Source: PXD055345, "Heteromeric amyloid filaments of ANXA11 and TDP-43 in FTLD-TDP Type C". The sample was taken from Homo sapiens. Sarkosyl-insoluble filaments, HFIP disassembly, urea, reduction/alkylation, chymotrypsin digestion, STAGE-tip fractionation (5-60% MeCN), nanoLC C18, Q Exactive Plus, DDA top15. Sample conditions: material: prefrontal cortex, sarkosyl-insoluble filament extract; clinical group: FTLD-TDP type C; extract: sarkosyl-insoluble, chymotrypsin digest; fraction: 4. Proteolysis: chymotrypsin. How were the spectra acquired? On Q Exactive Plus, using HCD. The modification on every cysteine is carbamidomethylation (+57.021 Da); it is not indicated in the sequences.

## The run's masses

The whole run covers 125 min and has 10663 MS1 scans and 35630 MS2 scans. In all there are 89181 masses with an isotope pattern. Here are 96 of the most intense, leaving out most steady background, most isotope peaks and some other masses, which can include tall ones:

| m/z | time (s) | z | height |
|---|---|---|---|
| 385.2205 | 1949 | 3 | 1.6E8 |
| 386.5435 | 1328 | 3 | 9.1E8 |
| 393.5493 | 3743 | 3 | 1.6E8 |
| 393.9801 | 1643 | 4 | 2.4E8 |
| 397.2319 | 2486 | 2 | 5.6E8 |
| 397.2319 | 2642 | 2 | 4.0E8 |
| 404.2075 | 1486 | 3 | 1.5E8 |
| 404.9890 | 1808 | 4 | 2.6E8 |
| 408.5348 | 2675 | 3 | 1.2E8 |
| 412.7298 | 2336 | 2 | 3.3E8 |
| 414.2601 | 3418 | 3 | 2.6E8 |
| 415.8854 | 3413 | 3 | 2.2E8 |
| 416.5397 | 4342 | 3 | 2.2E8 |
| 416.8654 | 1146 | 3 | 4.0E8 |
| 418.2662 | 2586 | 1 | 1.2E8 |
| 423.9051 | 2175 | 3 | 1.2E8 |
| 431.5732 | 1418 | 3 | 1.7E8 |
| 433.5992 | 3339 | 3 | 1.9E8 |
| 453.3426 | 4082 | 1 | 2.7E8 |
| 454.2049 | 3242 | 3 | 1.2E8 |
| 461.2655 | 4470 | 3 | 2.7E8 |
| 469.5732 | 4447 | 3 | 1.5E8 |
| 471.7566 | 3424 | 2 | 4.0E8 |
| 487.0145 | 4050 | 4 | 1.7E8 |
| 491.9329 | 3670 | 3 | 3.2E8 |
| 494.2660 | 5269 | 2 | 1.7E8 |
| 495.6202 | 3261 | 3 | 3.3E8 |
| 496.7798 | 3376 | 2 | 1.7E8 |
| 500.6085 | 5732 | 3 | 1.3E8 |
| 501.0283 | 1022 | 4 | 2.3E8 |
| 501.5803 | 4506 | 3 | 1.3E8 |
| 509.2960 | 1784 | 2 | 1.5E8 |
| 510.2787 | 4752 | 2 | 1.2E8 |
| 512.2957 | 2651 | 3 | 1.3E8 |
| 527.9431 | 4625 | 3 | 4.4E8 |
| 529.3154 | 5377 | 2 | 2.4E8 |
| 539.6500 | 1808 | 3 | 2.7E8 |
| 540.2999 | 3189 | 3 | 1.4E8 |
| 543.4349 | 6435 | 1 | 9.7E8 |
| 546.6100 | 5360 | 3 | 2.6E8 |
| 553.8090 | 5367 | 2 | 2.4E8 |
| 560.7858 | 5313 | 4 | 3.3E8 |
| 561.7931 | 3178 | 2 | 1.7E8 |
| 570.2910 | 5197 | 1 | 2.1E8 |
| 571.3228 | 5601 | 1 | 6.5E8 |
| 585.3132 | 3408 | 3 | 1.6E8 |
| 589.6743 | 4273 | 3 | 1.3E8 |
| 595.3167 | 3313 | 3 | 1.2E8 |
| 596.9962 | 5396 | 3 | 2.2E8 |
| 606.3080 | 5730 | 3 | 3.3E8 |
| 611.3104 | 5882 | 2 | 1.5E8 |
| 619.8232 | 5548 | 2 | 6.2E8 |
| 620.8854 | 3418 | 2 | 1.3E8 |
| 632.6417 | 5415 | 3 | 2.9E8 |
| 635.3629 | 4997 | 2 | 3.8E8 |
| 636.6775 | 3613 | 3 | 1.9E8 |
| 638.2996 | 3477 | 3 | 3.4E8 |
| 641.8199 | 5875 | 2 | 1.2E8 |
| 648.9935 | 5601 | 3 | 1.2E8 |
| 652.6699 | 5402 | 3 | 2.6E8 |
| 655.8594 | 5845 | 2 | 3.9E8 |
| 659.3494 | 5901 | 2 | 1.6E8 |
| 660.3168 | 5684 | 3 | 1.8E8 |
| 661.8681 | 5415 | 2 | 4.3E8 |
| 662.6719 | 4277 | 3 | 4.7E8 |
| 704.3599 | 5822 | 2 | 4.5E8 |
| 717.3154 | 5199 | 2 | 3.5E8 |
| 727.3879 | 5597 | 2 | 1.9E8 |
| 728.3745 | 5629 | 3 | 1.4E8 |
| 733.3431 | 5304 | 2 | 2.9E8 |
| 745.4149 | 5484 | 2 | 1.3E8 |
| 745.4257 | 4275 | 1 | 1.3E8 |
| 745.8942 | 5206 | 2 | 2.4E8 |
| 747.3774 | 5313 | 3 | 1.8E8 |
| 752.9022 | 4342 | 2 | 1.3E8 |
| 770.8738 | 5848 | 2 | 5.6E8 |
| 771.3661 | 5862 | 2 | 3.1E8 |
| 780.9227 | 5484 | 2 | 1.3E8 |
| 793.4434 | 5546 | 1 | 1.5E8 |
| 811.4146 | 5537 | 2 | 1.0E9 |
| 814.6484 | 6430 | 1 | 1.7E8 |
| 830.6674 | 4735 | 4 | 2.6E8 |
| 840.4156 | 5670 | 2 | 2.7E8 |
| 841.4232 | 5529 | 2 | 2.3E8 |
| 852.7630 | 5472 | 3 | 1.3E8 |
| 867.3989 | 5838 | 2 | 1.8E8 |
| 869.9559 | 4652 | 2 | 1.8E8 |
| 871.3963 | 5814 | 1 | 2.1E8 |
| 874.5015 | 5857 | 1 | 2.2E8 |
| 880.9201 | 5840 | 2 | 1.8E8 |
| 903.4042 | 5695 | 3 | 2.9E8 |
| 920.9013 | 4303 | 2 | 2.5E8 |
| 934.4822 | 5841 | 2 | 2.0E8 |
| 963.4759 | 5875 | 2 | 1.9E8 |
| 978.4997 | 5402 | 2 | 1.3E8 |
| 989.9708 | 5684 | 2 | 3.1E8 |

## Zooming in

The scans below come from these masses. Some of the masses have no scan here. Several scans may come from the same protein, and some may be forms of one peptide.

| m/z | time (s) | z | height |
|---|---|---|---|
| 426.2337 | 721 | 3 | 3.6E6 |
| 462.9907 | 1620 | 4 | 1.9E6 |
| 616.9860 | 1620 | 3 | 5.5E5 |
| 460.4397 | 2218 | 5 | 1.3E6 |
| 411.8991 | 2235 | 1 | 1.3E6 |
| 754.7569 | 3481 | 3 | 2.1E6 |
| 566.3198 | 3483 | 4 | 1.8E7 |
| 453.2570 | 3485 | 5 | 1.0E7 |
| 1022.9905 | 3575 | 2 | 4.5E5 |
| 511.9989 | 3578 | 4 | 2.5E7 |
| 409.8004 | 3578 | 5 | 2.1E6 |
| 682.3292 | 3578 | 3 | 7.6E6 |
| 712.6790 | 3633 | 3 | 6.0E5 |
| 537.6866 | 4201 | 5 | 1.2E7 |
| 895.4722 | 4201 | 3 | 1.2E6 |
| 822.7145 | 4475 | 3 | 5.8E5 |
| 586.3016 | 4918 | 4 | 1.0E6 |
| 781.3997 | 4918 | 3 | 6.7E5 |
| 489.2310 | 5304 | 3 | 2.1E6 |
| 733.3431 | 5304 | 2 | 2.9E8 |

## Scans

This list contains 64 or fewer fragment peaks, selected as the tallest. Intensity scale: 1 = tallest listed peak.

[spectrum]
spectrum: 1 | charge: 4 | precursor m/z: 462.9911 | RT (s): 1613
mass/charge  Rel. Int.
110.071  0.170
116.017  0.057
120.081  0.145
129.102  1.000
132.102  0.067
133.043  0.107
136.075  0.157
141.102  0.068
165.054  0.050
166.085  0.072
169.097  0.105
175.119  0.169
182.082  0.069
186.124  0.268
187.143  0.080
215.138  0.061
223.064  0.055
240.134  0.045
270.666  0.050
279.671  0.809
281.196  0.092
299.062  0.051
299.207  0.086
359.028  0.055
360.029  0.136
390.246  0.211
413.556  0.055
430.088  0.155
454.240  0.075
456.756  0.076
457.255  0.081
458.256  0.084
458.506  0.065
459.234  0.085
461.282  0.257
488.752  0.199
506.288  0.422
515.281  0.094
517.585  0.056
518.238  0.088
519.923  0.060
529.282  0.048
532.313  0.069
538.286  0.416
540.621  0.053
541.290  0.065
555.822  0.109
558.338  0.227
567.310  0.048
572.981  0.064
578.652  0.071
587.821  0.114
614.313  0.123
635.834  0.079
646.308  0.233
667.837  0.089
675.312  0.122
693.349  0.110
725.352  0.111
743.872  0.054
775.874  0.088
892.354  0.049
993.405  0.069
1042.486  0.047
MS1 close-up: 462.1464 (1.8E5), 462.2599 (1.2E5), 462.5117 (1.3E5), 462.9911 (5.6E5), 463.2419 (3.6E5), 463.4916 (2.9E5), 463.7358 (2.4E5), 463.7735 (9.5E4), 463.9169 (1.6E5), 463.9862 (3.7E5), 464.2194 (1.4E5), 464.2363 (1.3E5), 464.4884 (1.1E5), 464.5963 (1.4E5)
Assigned peaks:
y1 +R: 175.12
y3 +SK: 390.25
y4 +A: 461.28
y5 +P: 558.34
y5++: 279.67
y8++ +M[Oxidation]RD: 488.75
y9++ +V: 538.29
y10++ +V: 587.82
y11++ +C: 667.84
y12++ +D: 725.35
y13++ +T: 775.87
y13+++: 517.59
b2 +GK: 186.12
b3 +L: 299.21
b5 +TD: 515.28
b6 +C: 675.31
b11++: 646.31
y5-H2O++: 270.67
y8-CH4SO++: 456.76
y9-CH4SO++: 506.29
y9-H2O++: 529.28
y10-CH4SO++: 555.82
y11-CH4SO++: 635.83
y12-CH4SO++: 693.35
y13-CH4SO++: 743.87
b2-NH3: 169.10
b3-H2O: 281.20
b3-H2O++: 141.10
internal LT-CO: 187.14
internal LT: 215.14
internal VM[Oxidation]RD: 518.24
C(cam) immonium: 133.04
y8-CH4SO++ iso1: 457.26
Candidates:
1. GKLTDCVVM[Oxidation]RDPASKR (very strong)

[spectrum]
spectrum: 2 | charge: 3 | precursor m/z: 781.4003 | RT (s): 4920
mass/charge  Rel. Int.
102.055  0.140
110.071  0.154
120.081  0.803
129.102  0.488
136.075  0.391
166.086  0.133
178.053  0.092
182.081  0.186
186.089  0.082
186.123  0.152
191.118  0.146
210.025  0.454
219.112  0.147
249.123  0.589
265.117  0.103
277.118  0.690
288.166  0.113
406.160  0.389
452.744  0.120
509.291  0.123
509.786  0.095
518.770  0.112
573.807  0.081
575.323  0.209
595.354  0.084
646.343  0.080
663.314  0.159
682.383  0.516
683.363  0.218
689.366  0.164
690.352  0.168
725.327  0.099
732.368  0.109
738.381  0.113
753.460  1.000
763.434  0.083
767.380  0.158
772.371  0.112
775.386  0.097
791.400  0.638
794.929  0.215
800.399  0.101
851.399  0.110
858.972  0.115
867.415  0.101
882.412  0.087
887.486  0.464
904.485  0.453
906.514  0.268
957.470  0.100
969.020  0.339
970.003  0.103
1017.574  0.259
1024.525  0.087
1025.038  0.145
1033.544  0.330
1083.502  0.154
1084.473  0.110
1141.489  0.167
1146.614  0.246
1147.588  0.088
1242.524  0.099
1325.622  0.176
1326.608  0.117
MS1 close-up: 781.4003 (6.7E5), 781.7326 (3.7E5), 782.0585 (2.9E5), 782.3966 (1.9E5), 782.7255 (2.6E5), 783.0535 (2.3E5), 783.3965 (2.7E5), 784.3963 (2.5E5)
Assigned peaks:
y5: 575.32
y5++: 288.17
y6 +D: 690.35
y7 +T: 791.40
y8 +I: 904.49
y8++: 452.74
y9 +I: 1017.57
y9++: 509.29
y10 +E: 1146.61
y10++: 573.81
y13++ +DTI: 738.38
y14++ +I: 794.93
y15++ +K: 858.97
y16++ +G: 887.49
y17++ +Y: 969.02
y18++ +E: 1033.54
y18+++: 689.37
b2 +FE: 277.12
b3 +E: 406.16
b7: 867.42
b9 +DT: 1083.50
b11 +IE: 1325.62
b11++: 663.31
y1-H2O: 129.10
y2-H2O: 186.12
y18-H2O++: 1024.53
y18-NH3++: 1025.04
a2: 249.12
prec-H2O+++: 775.39
E immonium: 102.06
F immonium: 120.08
Y immonium: 136.08
Candidates:
1. FEEYGKIDTIEIITDRQSGK (very strong)

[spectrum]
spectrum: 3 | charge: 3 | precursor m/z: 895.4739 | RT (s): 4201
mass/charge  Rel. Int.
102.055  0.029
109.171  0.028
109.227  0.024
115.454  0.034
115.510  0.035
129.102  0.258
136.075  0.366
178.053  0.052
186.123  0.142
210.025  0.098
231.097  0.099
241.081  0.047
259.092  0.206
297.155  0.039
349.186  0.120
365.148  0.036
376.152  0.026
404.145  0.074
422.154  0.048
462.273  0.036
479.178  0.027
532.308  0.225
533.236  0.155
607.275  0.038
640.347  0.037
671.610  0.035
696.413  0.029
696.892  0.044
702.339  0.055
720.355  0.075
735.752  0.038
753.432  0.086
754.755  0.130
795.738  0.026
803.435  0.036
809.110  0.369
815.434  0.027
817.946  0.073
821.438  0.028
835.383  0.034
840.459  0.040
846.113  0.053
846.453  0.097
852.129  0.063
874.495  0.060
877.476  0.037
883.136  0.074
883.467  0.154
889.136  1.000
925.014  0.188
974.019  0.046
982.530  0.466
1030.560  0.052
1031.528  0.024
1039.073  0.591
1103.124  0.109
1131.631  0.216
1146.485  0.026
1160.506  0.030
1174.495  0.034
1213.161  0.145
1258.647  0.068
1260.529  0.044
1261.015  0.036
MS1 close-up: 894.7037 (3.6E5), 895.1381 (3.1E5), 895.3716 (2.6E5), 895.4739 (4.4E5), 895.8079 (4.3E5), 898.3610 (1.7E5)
Assigned peaks:
y9++: 532.31
y11++ +TD: 640.35
y12++ +I: 696.89
y13++ +I: 753.43
y14++ +E: 817.95
y15++ +I: 874.50
y16++ +T: 925.01
y17++ +D: 982.53
y18++ +I: 1039.07
y19++ +K: 1103.12
y20++ +G: 1131.63
y20+++: 754.76
y21++ +Y: 1213.16
y21+++: 809.11
y22+++ +E: 852.13
b2 +EE: 259.09
b3 +Y: 422.15
b4 +G: 479.18
b5 +K: 607.28
b6 +I: 720.36
b7 +D: 835.38
y17-NH3++: 974.02
y18-NH3++: 1030.56
b2-H2O: 241.08
b3-H2O: 404.15
b6-H2O: 702.34
a1: 102.06
a2: 231.10
prec-H2O+++: 889.14
internal GK: 186.12
internal YGK: 349.19
internal YGKI: 462.27
Y immonium: 136.08
Candidates:
1. EEYGKIDTIEIITDRQSGKKRGF as its M+1 isotope (very strong)

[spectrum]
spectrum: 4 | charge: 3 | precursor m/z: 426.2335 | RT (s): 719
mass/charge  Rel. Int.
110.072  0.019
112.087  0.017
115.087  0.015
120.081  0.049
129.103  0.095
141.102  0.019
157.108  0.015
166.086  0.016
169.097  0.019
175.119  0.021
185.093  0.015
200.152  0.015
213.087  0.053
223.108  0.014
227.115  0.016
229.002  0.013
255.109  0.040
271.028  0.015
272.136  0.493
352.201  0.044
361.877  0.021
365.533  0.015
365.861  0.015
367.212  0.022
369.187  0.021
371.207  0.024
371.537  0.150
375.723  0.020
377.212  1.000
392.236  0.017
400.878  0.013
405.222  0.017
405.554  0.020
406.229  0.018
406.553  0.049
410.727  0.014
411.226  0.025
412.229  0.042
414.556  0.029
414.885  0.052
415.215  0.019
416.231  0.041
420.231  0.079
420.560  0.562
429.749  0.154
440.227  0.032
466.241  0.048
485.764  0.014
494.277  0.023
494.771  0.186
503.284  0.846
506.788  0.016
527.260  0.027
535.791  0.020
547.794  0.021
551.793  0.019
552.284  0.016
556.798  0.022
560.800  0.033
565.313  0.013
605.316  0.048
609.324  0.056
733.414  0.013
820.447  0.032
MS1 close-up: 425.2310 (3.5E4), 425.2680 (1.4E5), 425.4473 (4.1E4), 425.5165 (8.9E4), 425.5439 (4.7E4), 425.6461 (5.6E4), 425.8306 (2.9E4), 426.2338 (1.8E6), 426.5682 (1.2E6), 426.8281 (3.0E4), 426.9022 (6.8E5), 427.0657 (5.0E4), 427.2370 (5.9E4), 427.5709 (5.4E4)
Assigned peaks:
y1 +F: 166.09
y2 +G: 223.11
y4 +SR: 466.24
y6++ +KR: 375.72
y9++ +PAS: 503.28
y10++ +D: 560.80
b2 +RD: 272.14
b3 +P: 369.19
b4 +A: 440.23
b5 +S: 527.26
b7++ +KR: 406.23
y5-NH3: 605.32
y6-NH3: 733.41
y6-NH3++: 367.21
y7-NH3: 820.45
y7-NH3++: 410.73
y9-H2O++: 494.28
y9-NH3++: 494.77
y10-H2O++: 551.79
y10-NH3++: 552.28
b2-NH3: 255.11
b10-NH3++: 547.79
a4: 412.23
prec-H2O+++: 420.23
prec-NH3+++: 420.56
internal PA-CO: 141.10
internal PA: 169.10
internal DP-CO: 185.09
internal DP: 213.09
R-NH3 immonium: 112.09
F immonium: 120.08
Candidates:
1. RDPASKRSRGF (very strong)

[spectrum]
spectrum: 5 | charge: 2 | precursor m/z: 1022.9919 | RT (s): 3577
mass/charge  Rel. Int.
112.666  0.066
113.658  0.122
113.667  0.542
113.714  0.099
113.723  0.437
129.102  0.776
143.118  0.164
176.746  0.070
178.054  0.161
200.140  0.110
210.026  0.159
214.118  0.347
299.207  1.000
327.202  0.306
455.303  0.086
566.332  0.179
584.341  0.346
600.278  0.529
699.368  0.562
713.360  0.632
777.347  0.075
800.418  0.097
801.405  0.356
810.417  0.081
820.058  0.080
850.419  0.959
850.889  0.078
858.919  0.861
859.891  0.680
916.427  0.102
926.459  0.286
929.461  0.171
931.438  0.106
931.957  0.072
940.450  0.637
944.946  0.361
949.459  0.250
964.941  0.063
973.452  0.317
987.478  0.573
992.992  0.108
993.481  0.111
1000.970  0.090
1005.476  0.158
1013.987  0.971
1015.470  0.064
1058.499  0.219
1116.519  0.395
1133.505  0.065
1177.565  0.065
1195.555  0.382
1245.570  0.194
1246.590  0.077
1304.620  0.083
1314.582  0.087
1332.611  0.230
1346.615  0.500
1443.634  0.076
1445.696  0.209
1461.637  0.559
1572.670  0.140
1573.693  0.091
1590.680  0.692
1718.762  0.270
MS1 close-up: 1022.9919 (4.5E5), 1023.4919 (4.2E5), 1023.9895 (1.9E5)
Assigned peaks:
y4: 600.28
y5 +L: 713.36
y6 +H: 850.42
y7 +H: 987.48
y8 +E: 1116.52
y9 +E: 1245.57
y10 +T: 1346.62
y11 +D: 1461.64
y12 +E: 1590.68
y13 +K: 1718.76
y13++: 859.89
y14++ +I: 916.43
y15++ +G: 944.95
y16++ +G: 973.45
b3 +VGG: 214.12
b4 +I: 327.20
b5 +K: 455.30
b6 +E: 584.34
b7 +D: 699.37
b8 +T: 800.42
b9 +E: 929.46
b10 +E: 1058.50
b11 +H: 1195.56
b12 +H: 1332.61
b13 +L: 1445.70
b14++ +R: 801.41
b15++ +D: 858.92
b16++ +Y: 940.45
y11-H2O: 1443.63
y12-H2O: 1572.67
y13-H2O++: 850.89
y16-NH3++: 964.94
b6-H2O: 566.33
b16-H2O++: 931.44
a2: 129.10
a4: 299.21
a12: 1304.62
prec-H2O++: 1013.99
Candidates:
1. VGGIKEDTEEHHLRDYF (very strong)

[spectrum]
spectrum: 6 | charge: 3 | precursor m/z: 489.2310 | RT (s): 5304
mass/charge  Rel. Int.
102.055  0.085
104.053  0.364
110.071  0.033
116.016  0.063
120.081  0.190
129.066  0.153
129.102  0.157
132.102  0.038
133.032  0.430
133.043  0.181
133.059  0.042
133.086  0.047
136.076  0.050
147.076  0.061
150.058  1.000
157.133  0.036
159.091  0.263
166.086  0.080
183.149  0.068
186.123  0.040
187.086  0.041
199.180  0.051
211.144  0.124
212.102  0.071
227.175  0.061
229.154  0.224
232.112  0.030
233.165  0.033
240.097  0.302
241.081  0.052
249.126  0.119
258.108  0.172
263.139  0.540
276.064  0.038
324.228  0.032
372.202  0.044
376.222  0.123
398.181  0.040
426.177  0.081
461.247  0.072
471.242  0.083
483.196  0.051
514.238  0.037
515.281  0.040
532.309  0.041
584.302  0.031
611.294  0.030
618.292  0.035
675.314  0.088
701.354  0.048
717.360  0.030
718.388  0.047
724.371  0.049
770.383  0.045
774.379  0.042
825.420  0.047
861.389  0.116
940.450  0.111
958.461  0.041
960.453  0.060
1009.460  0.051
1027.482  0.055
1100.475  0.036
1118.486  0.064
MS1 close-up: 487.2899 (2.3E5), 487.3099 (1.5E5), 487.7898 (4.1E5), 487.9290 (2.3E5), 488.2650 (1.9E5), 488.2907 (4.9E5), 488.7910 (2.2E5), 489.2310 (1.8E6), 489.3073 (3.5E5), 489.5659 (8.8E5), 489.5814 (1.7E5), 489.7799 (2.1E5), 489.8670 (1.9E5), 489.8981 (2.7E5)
Assigned peaks:
y1 +M: 150.06
y2 +V: 249.13
b2 +EQ: 258.11
b8: 958.46
b9 +C: 1118.49
b2-H2O: 240.10
b2-NH3: 241.08
b3-H2O: 426.18
b4-H2O: 483.20
b5-H2O: 611.29
b6-H2O: 724.37
b7-H2O: 825.42
b8-H2O: 940.45
b9-H2O: 1100.48
a1: 102.06
internal GK: 186.12
internal DC: 276.06
internal WGK: 372.20
M immonium: 104.05
C(cam) immonium: 133.04
W immonium: 159.09
Candidates:
1. EQWGKLTDCVVM (strong)

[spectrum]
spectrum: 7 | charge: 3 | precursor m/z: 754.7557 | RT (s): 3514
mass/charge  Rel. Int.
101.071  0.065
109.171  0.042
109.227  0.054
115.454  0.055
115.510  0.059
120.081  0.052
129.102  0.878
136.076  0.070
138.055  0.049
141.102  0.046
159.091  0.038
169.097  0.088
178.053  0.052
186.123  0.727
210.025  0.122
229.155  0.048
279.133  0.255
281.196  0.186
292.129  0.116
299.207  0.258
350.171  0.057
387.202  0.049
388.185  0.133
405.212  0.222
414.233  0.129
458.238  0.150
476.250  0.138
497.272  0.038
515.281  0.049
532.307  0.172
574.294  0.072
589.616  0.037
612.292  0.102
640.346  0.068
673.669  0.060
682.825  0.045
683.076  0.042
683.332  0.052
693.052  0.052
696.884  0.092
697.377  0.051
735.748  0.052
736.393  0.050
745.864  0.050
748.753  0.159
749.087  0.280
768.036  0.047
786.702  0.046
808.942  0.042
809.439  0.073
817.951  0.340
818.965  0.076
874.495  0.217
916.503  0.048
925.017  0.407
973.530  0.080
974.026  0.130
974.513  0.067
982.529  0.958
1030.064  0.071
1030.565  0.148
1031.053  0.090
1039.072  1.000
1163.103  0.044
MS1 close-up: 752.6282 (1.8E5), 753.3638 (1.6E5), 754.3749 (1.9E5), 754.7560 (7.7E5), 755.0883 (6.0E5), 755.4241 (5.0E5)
Assigned peaks:
y9++: 532.31
y11++ +TD: 640.35
y12++ +I: 696.88
y14++ +EI: 817.95
y15++ +I: 874.50
y16++ +T: 925.02
y17++ +D: 982.53
y18++ +I: 1039.07
y18+++: 693.05
y19+++ +K: 735.75
b2 +GK: 186.12
b3 +I: 299.21
b4 +D: 414.23
b5 +T: 515.28
y14-H2O++: 808.94
y14-NH3++: 809.44
y16-NH3++: 916.50
y17-H2O++: 973.53
y18-H2O++: 1030.06
y18-NH3++: 1030.57
b2-NH3: 169.10
b3-H2O: 281.20
b3-H2O++: 141.10
b5-H2O: 497.27
prec-H2O+++: 748.75
prec-NH3+++: 749.09
Q immonium: 101.07
F immonium: 120.08
y17-H2O++ iso1: 974.03
Candidates:
1. GKIDTIEIITDRQSGKKRGF (strong)

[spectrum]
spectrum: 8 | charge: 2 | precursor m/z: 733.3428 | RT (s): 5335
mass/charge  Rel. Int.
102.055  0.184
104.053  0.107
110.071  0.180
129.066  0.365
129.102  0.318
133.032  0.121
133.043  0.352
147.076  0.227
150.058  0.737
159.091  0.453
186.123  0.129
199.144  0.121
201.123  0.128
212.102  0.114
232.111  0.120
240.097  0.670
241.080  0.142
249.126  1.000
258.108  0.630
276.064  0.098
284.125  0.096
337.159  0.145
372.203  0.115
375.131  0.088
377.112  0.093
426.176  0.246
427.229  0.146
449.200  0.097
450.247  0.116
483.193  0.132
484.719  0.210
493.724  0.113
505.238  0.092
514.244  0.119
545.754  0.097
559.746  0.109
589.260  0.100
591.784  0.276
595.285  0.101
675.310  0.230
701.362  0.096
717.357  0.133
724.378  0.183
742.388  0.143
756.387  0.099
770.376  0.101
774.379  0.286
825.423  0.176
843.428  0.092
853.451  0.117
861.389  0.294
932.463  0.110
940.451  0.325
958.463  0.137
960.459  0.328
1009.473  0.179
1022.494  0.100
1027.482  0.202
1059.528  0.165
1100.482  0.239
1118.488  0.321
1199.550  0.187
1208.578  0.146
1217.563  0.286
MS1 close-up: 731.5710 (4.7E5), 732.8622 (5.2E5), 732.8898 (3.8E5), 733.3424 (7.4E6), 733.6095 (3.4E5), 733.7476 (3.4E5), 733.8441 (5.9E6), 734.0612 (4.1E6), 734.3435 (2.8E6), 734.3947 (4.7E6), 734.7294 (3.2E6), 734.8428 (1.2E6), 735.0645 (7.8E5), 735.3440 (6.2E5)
The same neutral mass as scan 6, in a different charge state. Shared peaks include scan 6's b2, b8, b9, y1 and y2.
Assigned peaks:
y1 +M: 150.06
y2 +V: 249.13
y9: 1022.49
y10 +W: 1208.58
b2 +EQ: 258.11
b6: 742.39
b7 +T: 843.43
b8 +D: 958.46
b9 +C: 1118.49
b9++: 559.75
b10 +V: 1217.56
b2-H2O: 240.10
b2-NH3: 241.08
b3-H2O: 426.18
b4-H2O: 483.19
b6-H2O: 724.38
b7-H2O: 825.42
b8-H2O: 940.45
b9-H2O: 1100.48
b10-H2O: 1199.55
a1: 102.06
internal GK: 186.12
internal VV: 199.14
internal DC: 276.06
internal WGK: 372.20
internal DCV: 375.13
internal TDC: 377.11
M immonium: 104.05
C(cam) immonium: 133.04
W immonium: 159.09
Candidates:
1. EQWGKLTDCVVM (very strong)

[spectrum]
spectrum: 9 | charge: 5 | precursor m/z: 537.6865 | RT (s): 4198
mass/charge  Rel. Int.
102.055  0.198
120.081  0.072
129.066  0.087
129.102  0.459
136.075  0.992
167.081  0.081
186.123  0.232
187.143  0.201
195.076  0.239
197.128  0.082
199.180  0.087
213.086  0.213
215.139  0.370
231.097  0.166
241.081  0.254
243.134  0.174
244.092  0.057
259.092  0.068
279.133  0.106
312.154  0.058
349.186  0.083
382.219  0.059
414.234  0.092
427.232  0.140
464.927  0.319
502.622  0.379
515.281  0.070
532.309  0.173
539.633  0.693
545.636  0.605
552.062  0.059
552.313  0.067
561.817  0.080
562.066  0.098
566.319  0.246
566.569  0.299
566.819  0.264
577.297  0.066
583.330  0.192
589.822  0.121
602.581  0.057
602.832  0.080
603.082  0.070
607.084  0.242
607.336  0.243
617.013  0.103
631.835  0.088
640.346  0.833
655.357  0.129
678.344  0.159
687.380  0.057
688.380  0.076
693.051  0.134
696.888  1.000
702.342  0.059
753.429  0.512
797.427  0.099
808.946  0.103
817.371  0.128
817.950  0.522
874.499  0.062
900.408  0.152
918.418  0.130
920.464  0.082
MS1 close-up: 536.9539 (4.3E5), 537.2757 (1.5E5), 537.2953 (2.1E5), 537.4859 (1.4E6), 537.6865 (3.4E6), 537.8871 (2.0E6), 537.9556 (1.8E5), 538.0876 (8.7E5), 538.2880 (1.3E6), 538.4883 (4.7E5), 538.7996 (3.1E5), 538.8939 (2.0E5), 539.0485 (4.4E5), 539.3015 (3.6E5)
Assigned peaks:
y9++: 532.31
y10++ +D: 589.82
y11++ +T: 640.35
y11+++: 427.23
y12++ +I: 696.89
y12+++: 464.93
y13++ +I: 753.43
y13+++: 502.62
y14++ +E: 817.95
y14+++: 545.64
y15++ +I: 874.50
y15+++: 583.33
y16+++ +T: 617.01
y17+++ +D: 655.36
y18+++ +I: 693.05
b2 +EE: 259.09
y11-NH3++: 631.84
y12-NH3++: 688.38
y14-H2O++: 808.95
b2-H2O: 241.08
b6-H2O: 702.34
b7-H2O: 817.37
b8-H2O: 918.42
a1: 102.06
a2: 231.10
internal GK: 186.12
internal TI-CO: 187.14
internal TI-H2O: 197.13
internal TI: 215.14
internal IE: 243.13
internal YGK: 349.19
internal GKID: 414.23
F immonium: 120.08
Y immonium: 136.08
Candidates:
1. EEYGKIDTIEIITDRQSGKKRGF as its M+1 isotope (very strong)

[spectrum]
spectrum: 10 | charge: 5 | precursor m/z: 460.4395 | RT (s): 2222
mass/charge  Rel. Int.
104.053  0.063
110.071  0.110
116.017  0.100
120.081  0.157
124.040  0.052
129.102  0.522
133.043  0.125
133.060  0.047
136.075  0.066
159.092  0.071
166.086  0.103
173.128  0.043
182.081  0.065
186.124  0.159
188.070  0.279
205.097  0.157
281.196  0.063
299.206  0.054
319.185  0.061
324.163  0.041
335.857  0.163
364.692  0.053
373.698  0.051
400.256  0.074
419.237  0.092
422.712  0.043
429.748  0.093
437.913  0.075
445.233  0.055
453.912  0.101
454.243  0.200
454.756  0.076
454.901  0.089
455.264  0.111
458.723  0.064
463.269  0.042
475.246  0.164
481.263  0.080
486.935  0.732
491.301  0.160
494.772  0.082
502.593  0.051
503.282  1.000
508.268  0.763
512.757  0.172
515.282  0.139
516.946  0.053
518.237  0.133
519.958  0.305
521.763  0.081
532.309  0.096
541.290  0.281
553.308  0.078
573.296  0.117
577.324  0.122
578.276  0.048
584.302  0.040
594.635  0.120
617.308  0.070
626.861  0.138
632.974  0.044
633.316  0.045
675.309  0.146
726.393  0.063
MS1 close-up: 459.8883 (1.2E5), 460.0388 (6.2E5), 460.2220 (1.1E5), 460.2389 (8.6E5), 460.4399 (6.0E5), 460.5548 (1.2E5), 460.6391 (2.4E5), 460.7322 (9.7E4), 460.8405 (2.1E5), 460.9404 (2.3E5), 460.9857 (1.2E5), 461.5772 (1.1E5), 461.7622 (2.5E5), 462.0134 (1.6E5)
Assigned peaks:
y1 +F: 166.09
y7++: 419.24
y8++ +A: 454.76
y9++ +P: 503.28
y9+++: 335.86
y12+++ +M[Oxidation]RD: 475.25
y13+++ +V: 508.27
y14+++ +V: 541.29
y15+++ +C: 594.64
y16+++ +D: 632.97
b2 +GK: 186.12
b3 +L: 299.21
b4 +T: 400.26
b5 +D: 515.28
b6 +C: 675.31
y2-H2O: 205.10
y9-NH3++: 494.77
b3-H2O: 281.20
internal VM[Oxidation]RD: 518.24
M immonium: 104.05
F immonium: 120.08
C(cam) immonium: 133.04
Candidates:
1. GKLTDCVVM[Oxidation]RDPASKRSRGF as its M+2 isotope (very strong)

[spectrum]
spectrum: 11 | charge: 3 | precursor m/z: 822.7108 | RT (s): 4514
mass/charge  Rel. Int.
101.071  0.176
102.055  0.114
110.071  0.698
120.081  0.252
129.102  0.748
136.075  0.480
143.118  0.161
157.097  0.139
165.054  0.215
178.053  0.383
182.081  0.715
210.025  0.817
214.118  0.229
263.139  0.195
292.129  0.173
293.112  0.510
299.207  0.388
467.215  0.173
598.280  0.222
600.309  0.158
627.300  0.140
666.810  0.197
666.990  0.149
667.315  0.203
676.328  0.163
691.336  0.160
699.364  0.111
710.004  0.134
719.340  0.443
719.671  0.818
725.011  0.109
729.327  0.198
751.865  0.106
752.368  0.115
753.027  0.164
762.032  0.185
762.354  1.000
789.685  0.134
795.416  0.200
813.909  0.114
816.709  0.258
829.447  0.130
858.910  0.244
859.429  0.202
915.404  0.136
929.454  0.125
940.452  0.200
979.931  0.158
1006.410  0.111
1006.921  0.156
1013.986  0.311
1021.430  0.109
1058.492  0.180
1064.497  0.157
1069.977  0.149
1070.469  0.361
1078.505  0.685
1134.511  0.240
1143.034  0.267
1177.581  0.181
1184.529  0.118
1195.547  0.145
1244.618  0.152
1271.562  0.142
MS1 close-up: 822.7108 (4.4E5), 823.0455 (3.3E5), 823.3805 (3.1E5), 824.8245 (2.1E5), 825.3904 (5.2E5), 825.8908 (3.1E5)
Relative to scan 5, this peptide measures about 421.14 Da heavier. Shared peaks include scan 5's b3, b7, b9, b10, b11, b15++ and b16++. Moved by the same mass, divided by the ion's charge: scan 5's y4 to 1021.43 (y7 here), y5 to 1134.51 (y8 here), y6 to 1271.56 (y9 here), y13++ to 1070.47 (y16++ here).
Assigned peaks:
y1 +Y: 182.08
y7: 1021.43
y8 +L: 1134.51
y9 +H: 1271.56
y15++: 1006.41
y16++ +K: 1070.47
y19+++ +GGI: 789.69
b2 +VG: 157.10
b3 +G: 214.12
b7: 699.36
b9 +TE: 929.45
b10 +E: 1058.49
b11 +H: 1195.55
b11++: 598.28
b12++ +H: 666.81
b15++ +LRD: 858.91
b16++ +Y: 940.45
b17++ +F: 1013.99
b18++ +E: 1078.51
b19++ +E: 1143.03
y2-H2O: 293.11
b18-NH3++: 1069.98
a2: 129.10
prec-H2O+++: 816.71
internal GIK: 299.21
E immonium: 102.06
H immonium: 110.07
F immonium: 120.08
Y immonium: 136.08
b12++ iso1: 667.32
y15++ iso1: 1006.92
Candidates:
1. VGGIKEDTEEHHLRDYFEEY (very strong)

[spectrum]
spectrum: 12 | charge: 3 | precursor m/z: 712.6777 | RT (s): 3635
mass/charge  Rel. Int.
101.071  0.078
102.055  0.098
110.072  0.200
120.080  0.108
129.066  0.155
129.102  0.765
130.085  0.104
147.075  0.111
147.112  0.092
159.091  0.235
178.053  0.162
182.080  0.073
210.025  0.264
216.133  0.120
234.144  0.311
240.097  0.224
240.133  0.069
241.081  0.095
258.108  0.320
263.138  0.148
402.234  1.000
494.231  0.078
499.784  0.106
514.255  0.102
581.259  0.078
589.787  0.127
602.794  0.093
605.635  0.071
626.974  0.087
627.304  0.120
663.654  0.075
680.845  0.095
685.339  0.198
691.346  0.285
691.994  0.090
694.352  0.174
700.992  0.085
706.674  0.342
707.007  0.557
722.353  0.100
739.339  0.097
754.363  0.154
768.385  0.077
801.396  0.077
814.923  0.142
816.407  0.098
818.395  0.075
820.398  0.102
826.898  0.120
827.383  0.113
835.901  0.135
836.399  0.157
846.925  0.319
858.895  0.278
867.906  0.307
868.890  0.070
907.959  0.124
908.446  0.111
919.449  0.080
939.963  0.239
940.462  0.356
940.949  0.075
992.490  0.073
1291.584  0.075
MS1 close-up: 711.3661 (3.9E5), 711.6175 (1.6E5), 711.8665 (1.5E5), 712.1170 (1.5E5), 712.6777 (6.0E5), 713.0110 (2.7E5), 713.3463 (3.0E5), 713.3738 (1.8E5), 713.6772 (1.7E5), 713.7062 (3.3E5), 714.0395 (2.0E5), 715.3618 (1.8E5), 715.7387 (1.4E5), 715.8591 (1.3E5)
Assigned peaks:
y1 +K: 147.11
y2 +S: 234.14
y4 +PA: 402.23
y7 +M[Oxidation]RD: 820.40
y10++ +CVV: 589.79
y13++ +LTD: 754.36
y15++ +GK: 846.93
y16++ +W: 939.96
y16+++: 626.97
b2 +EQ: 258.11
b14++: 867.91
y1-H2O: 129.10
y1-NH3: 130.09
y2-H2O: 216.13
y15-CH4SO++: 814.92
y16-CH4SO++: 907.96
b2-H2O: 240.10
b2-NH3: 241.08
b8-H2O: 940.46
b14-H2O++: 858.90
a1: 102.06
prec-CH4SO+++: 691.35
prec-H2O+++: 706.67
prec-NH3+++: 707.01
Q immonium: 101.07
W immonium: 159.09
y16+++ iso1: 627.30
Candidates:
1. EQWGKLTDCVVM[Oxidation]RDPASK (very strong)

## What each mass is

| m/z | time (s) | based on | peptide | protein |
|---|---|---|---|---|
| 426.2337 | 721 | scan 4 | RDPASKRSRGF | HNRNPA2B1 |
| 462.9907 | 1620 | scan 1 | GKLTDCVVM[Oxidation]RDPASKR | HNRNPA2B1 |
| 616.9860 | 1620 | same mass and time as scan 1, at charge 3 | GKLTDCVVM[Oxidation]RDPASKR | HNRNPA2B1 |
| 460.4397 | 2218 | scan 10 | GKLTDCVVM[Oxidation]RDPASKRSRGF as its M+2 isotope | HNRNPA2B1 |
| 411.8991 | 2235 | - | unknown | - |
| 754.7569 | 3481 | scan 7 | GKIDTIEIITDRQSGKKRGF | HNRNPA2B1 |
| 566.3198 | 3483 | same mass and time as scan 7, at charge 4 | GKIDTIEIITDRQSGKKRGF | HNRNPA2B1 |
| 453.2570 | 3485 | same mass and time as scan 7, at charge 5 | GKIDTIEIITDRQSGKKRGF | HNRNPA2B1 |
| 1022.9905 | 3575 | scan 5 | VGGIKEDTEEHHLRDYF | HNRNPA2B1 (or a close relative) |
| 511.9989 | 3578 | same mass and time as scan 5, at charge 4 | VGGIKEDTEEHHLRDYF | HNRNPA2B1 (or a close relative) |
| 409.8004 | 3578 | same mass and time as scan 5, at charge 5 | VGGIKEDTEEHHLRDYF | HNRNPA2B1 (or a close relative) |
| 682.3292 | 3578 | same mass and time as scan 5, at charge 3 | VGGIKEDTEEHHLRDYF | HNRNPA2B1 (or a close relative) |
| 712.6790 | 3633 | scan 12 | EQWGKLTDCVVM[Oxidation]RDPASK | HNRNPA2B1 |
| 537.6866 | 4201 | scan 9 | EEYGKIDTIEIITDRQSGKKRGF as its M+1 isotope | HNRNPA2B1 |
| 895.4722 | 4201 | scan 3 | EEYGKIDTIEIITDRQSGKKRGF as its M+1 isotope | HNRNPA2B1 |
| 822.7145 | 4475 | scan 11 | VGGIKEDTEEHHLRDYFEEY | HNRNPA2B1 |
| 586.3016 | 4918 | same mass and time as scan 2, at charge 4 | FEEYGKIDTIEIITDRQSGK | HNRNPA2B1 |
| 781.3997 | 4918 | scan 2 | FEEYGKIDTIEIITDRQSGK | HNRNPA2B1 |
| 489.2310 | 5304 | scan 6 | EQWGKLTDCVVM | HNRNPA2B1 |
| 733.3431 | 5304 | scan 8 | EQWGKLTDCVVM | HNRNPA2B1 |

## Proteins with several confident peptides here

- Scans 1, 2, 3, 4, 5, 6, 7, 8, 9, 10, 11 and 12: 10 peptides of Heterogeneous nuclear ribonucleoproteins A2/B1 (HNRNPA2B1, P22626). These scans cover residues 42-64 and 116-155 of its 353 residues. 1 of the peptides could also come from a close relative.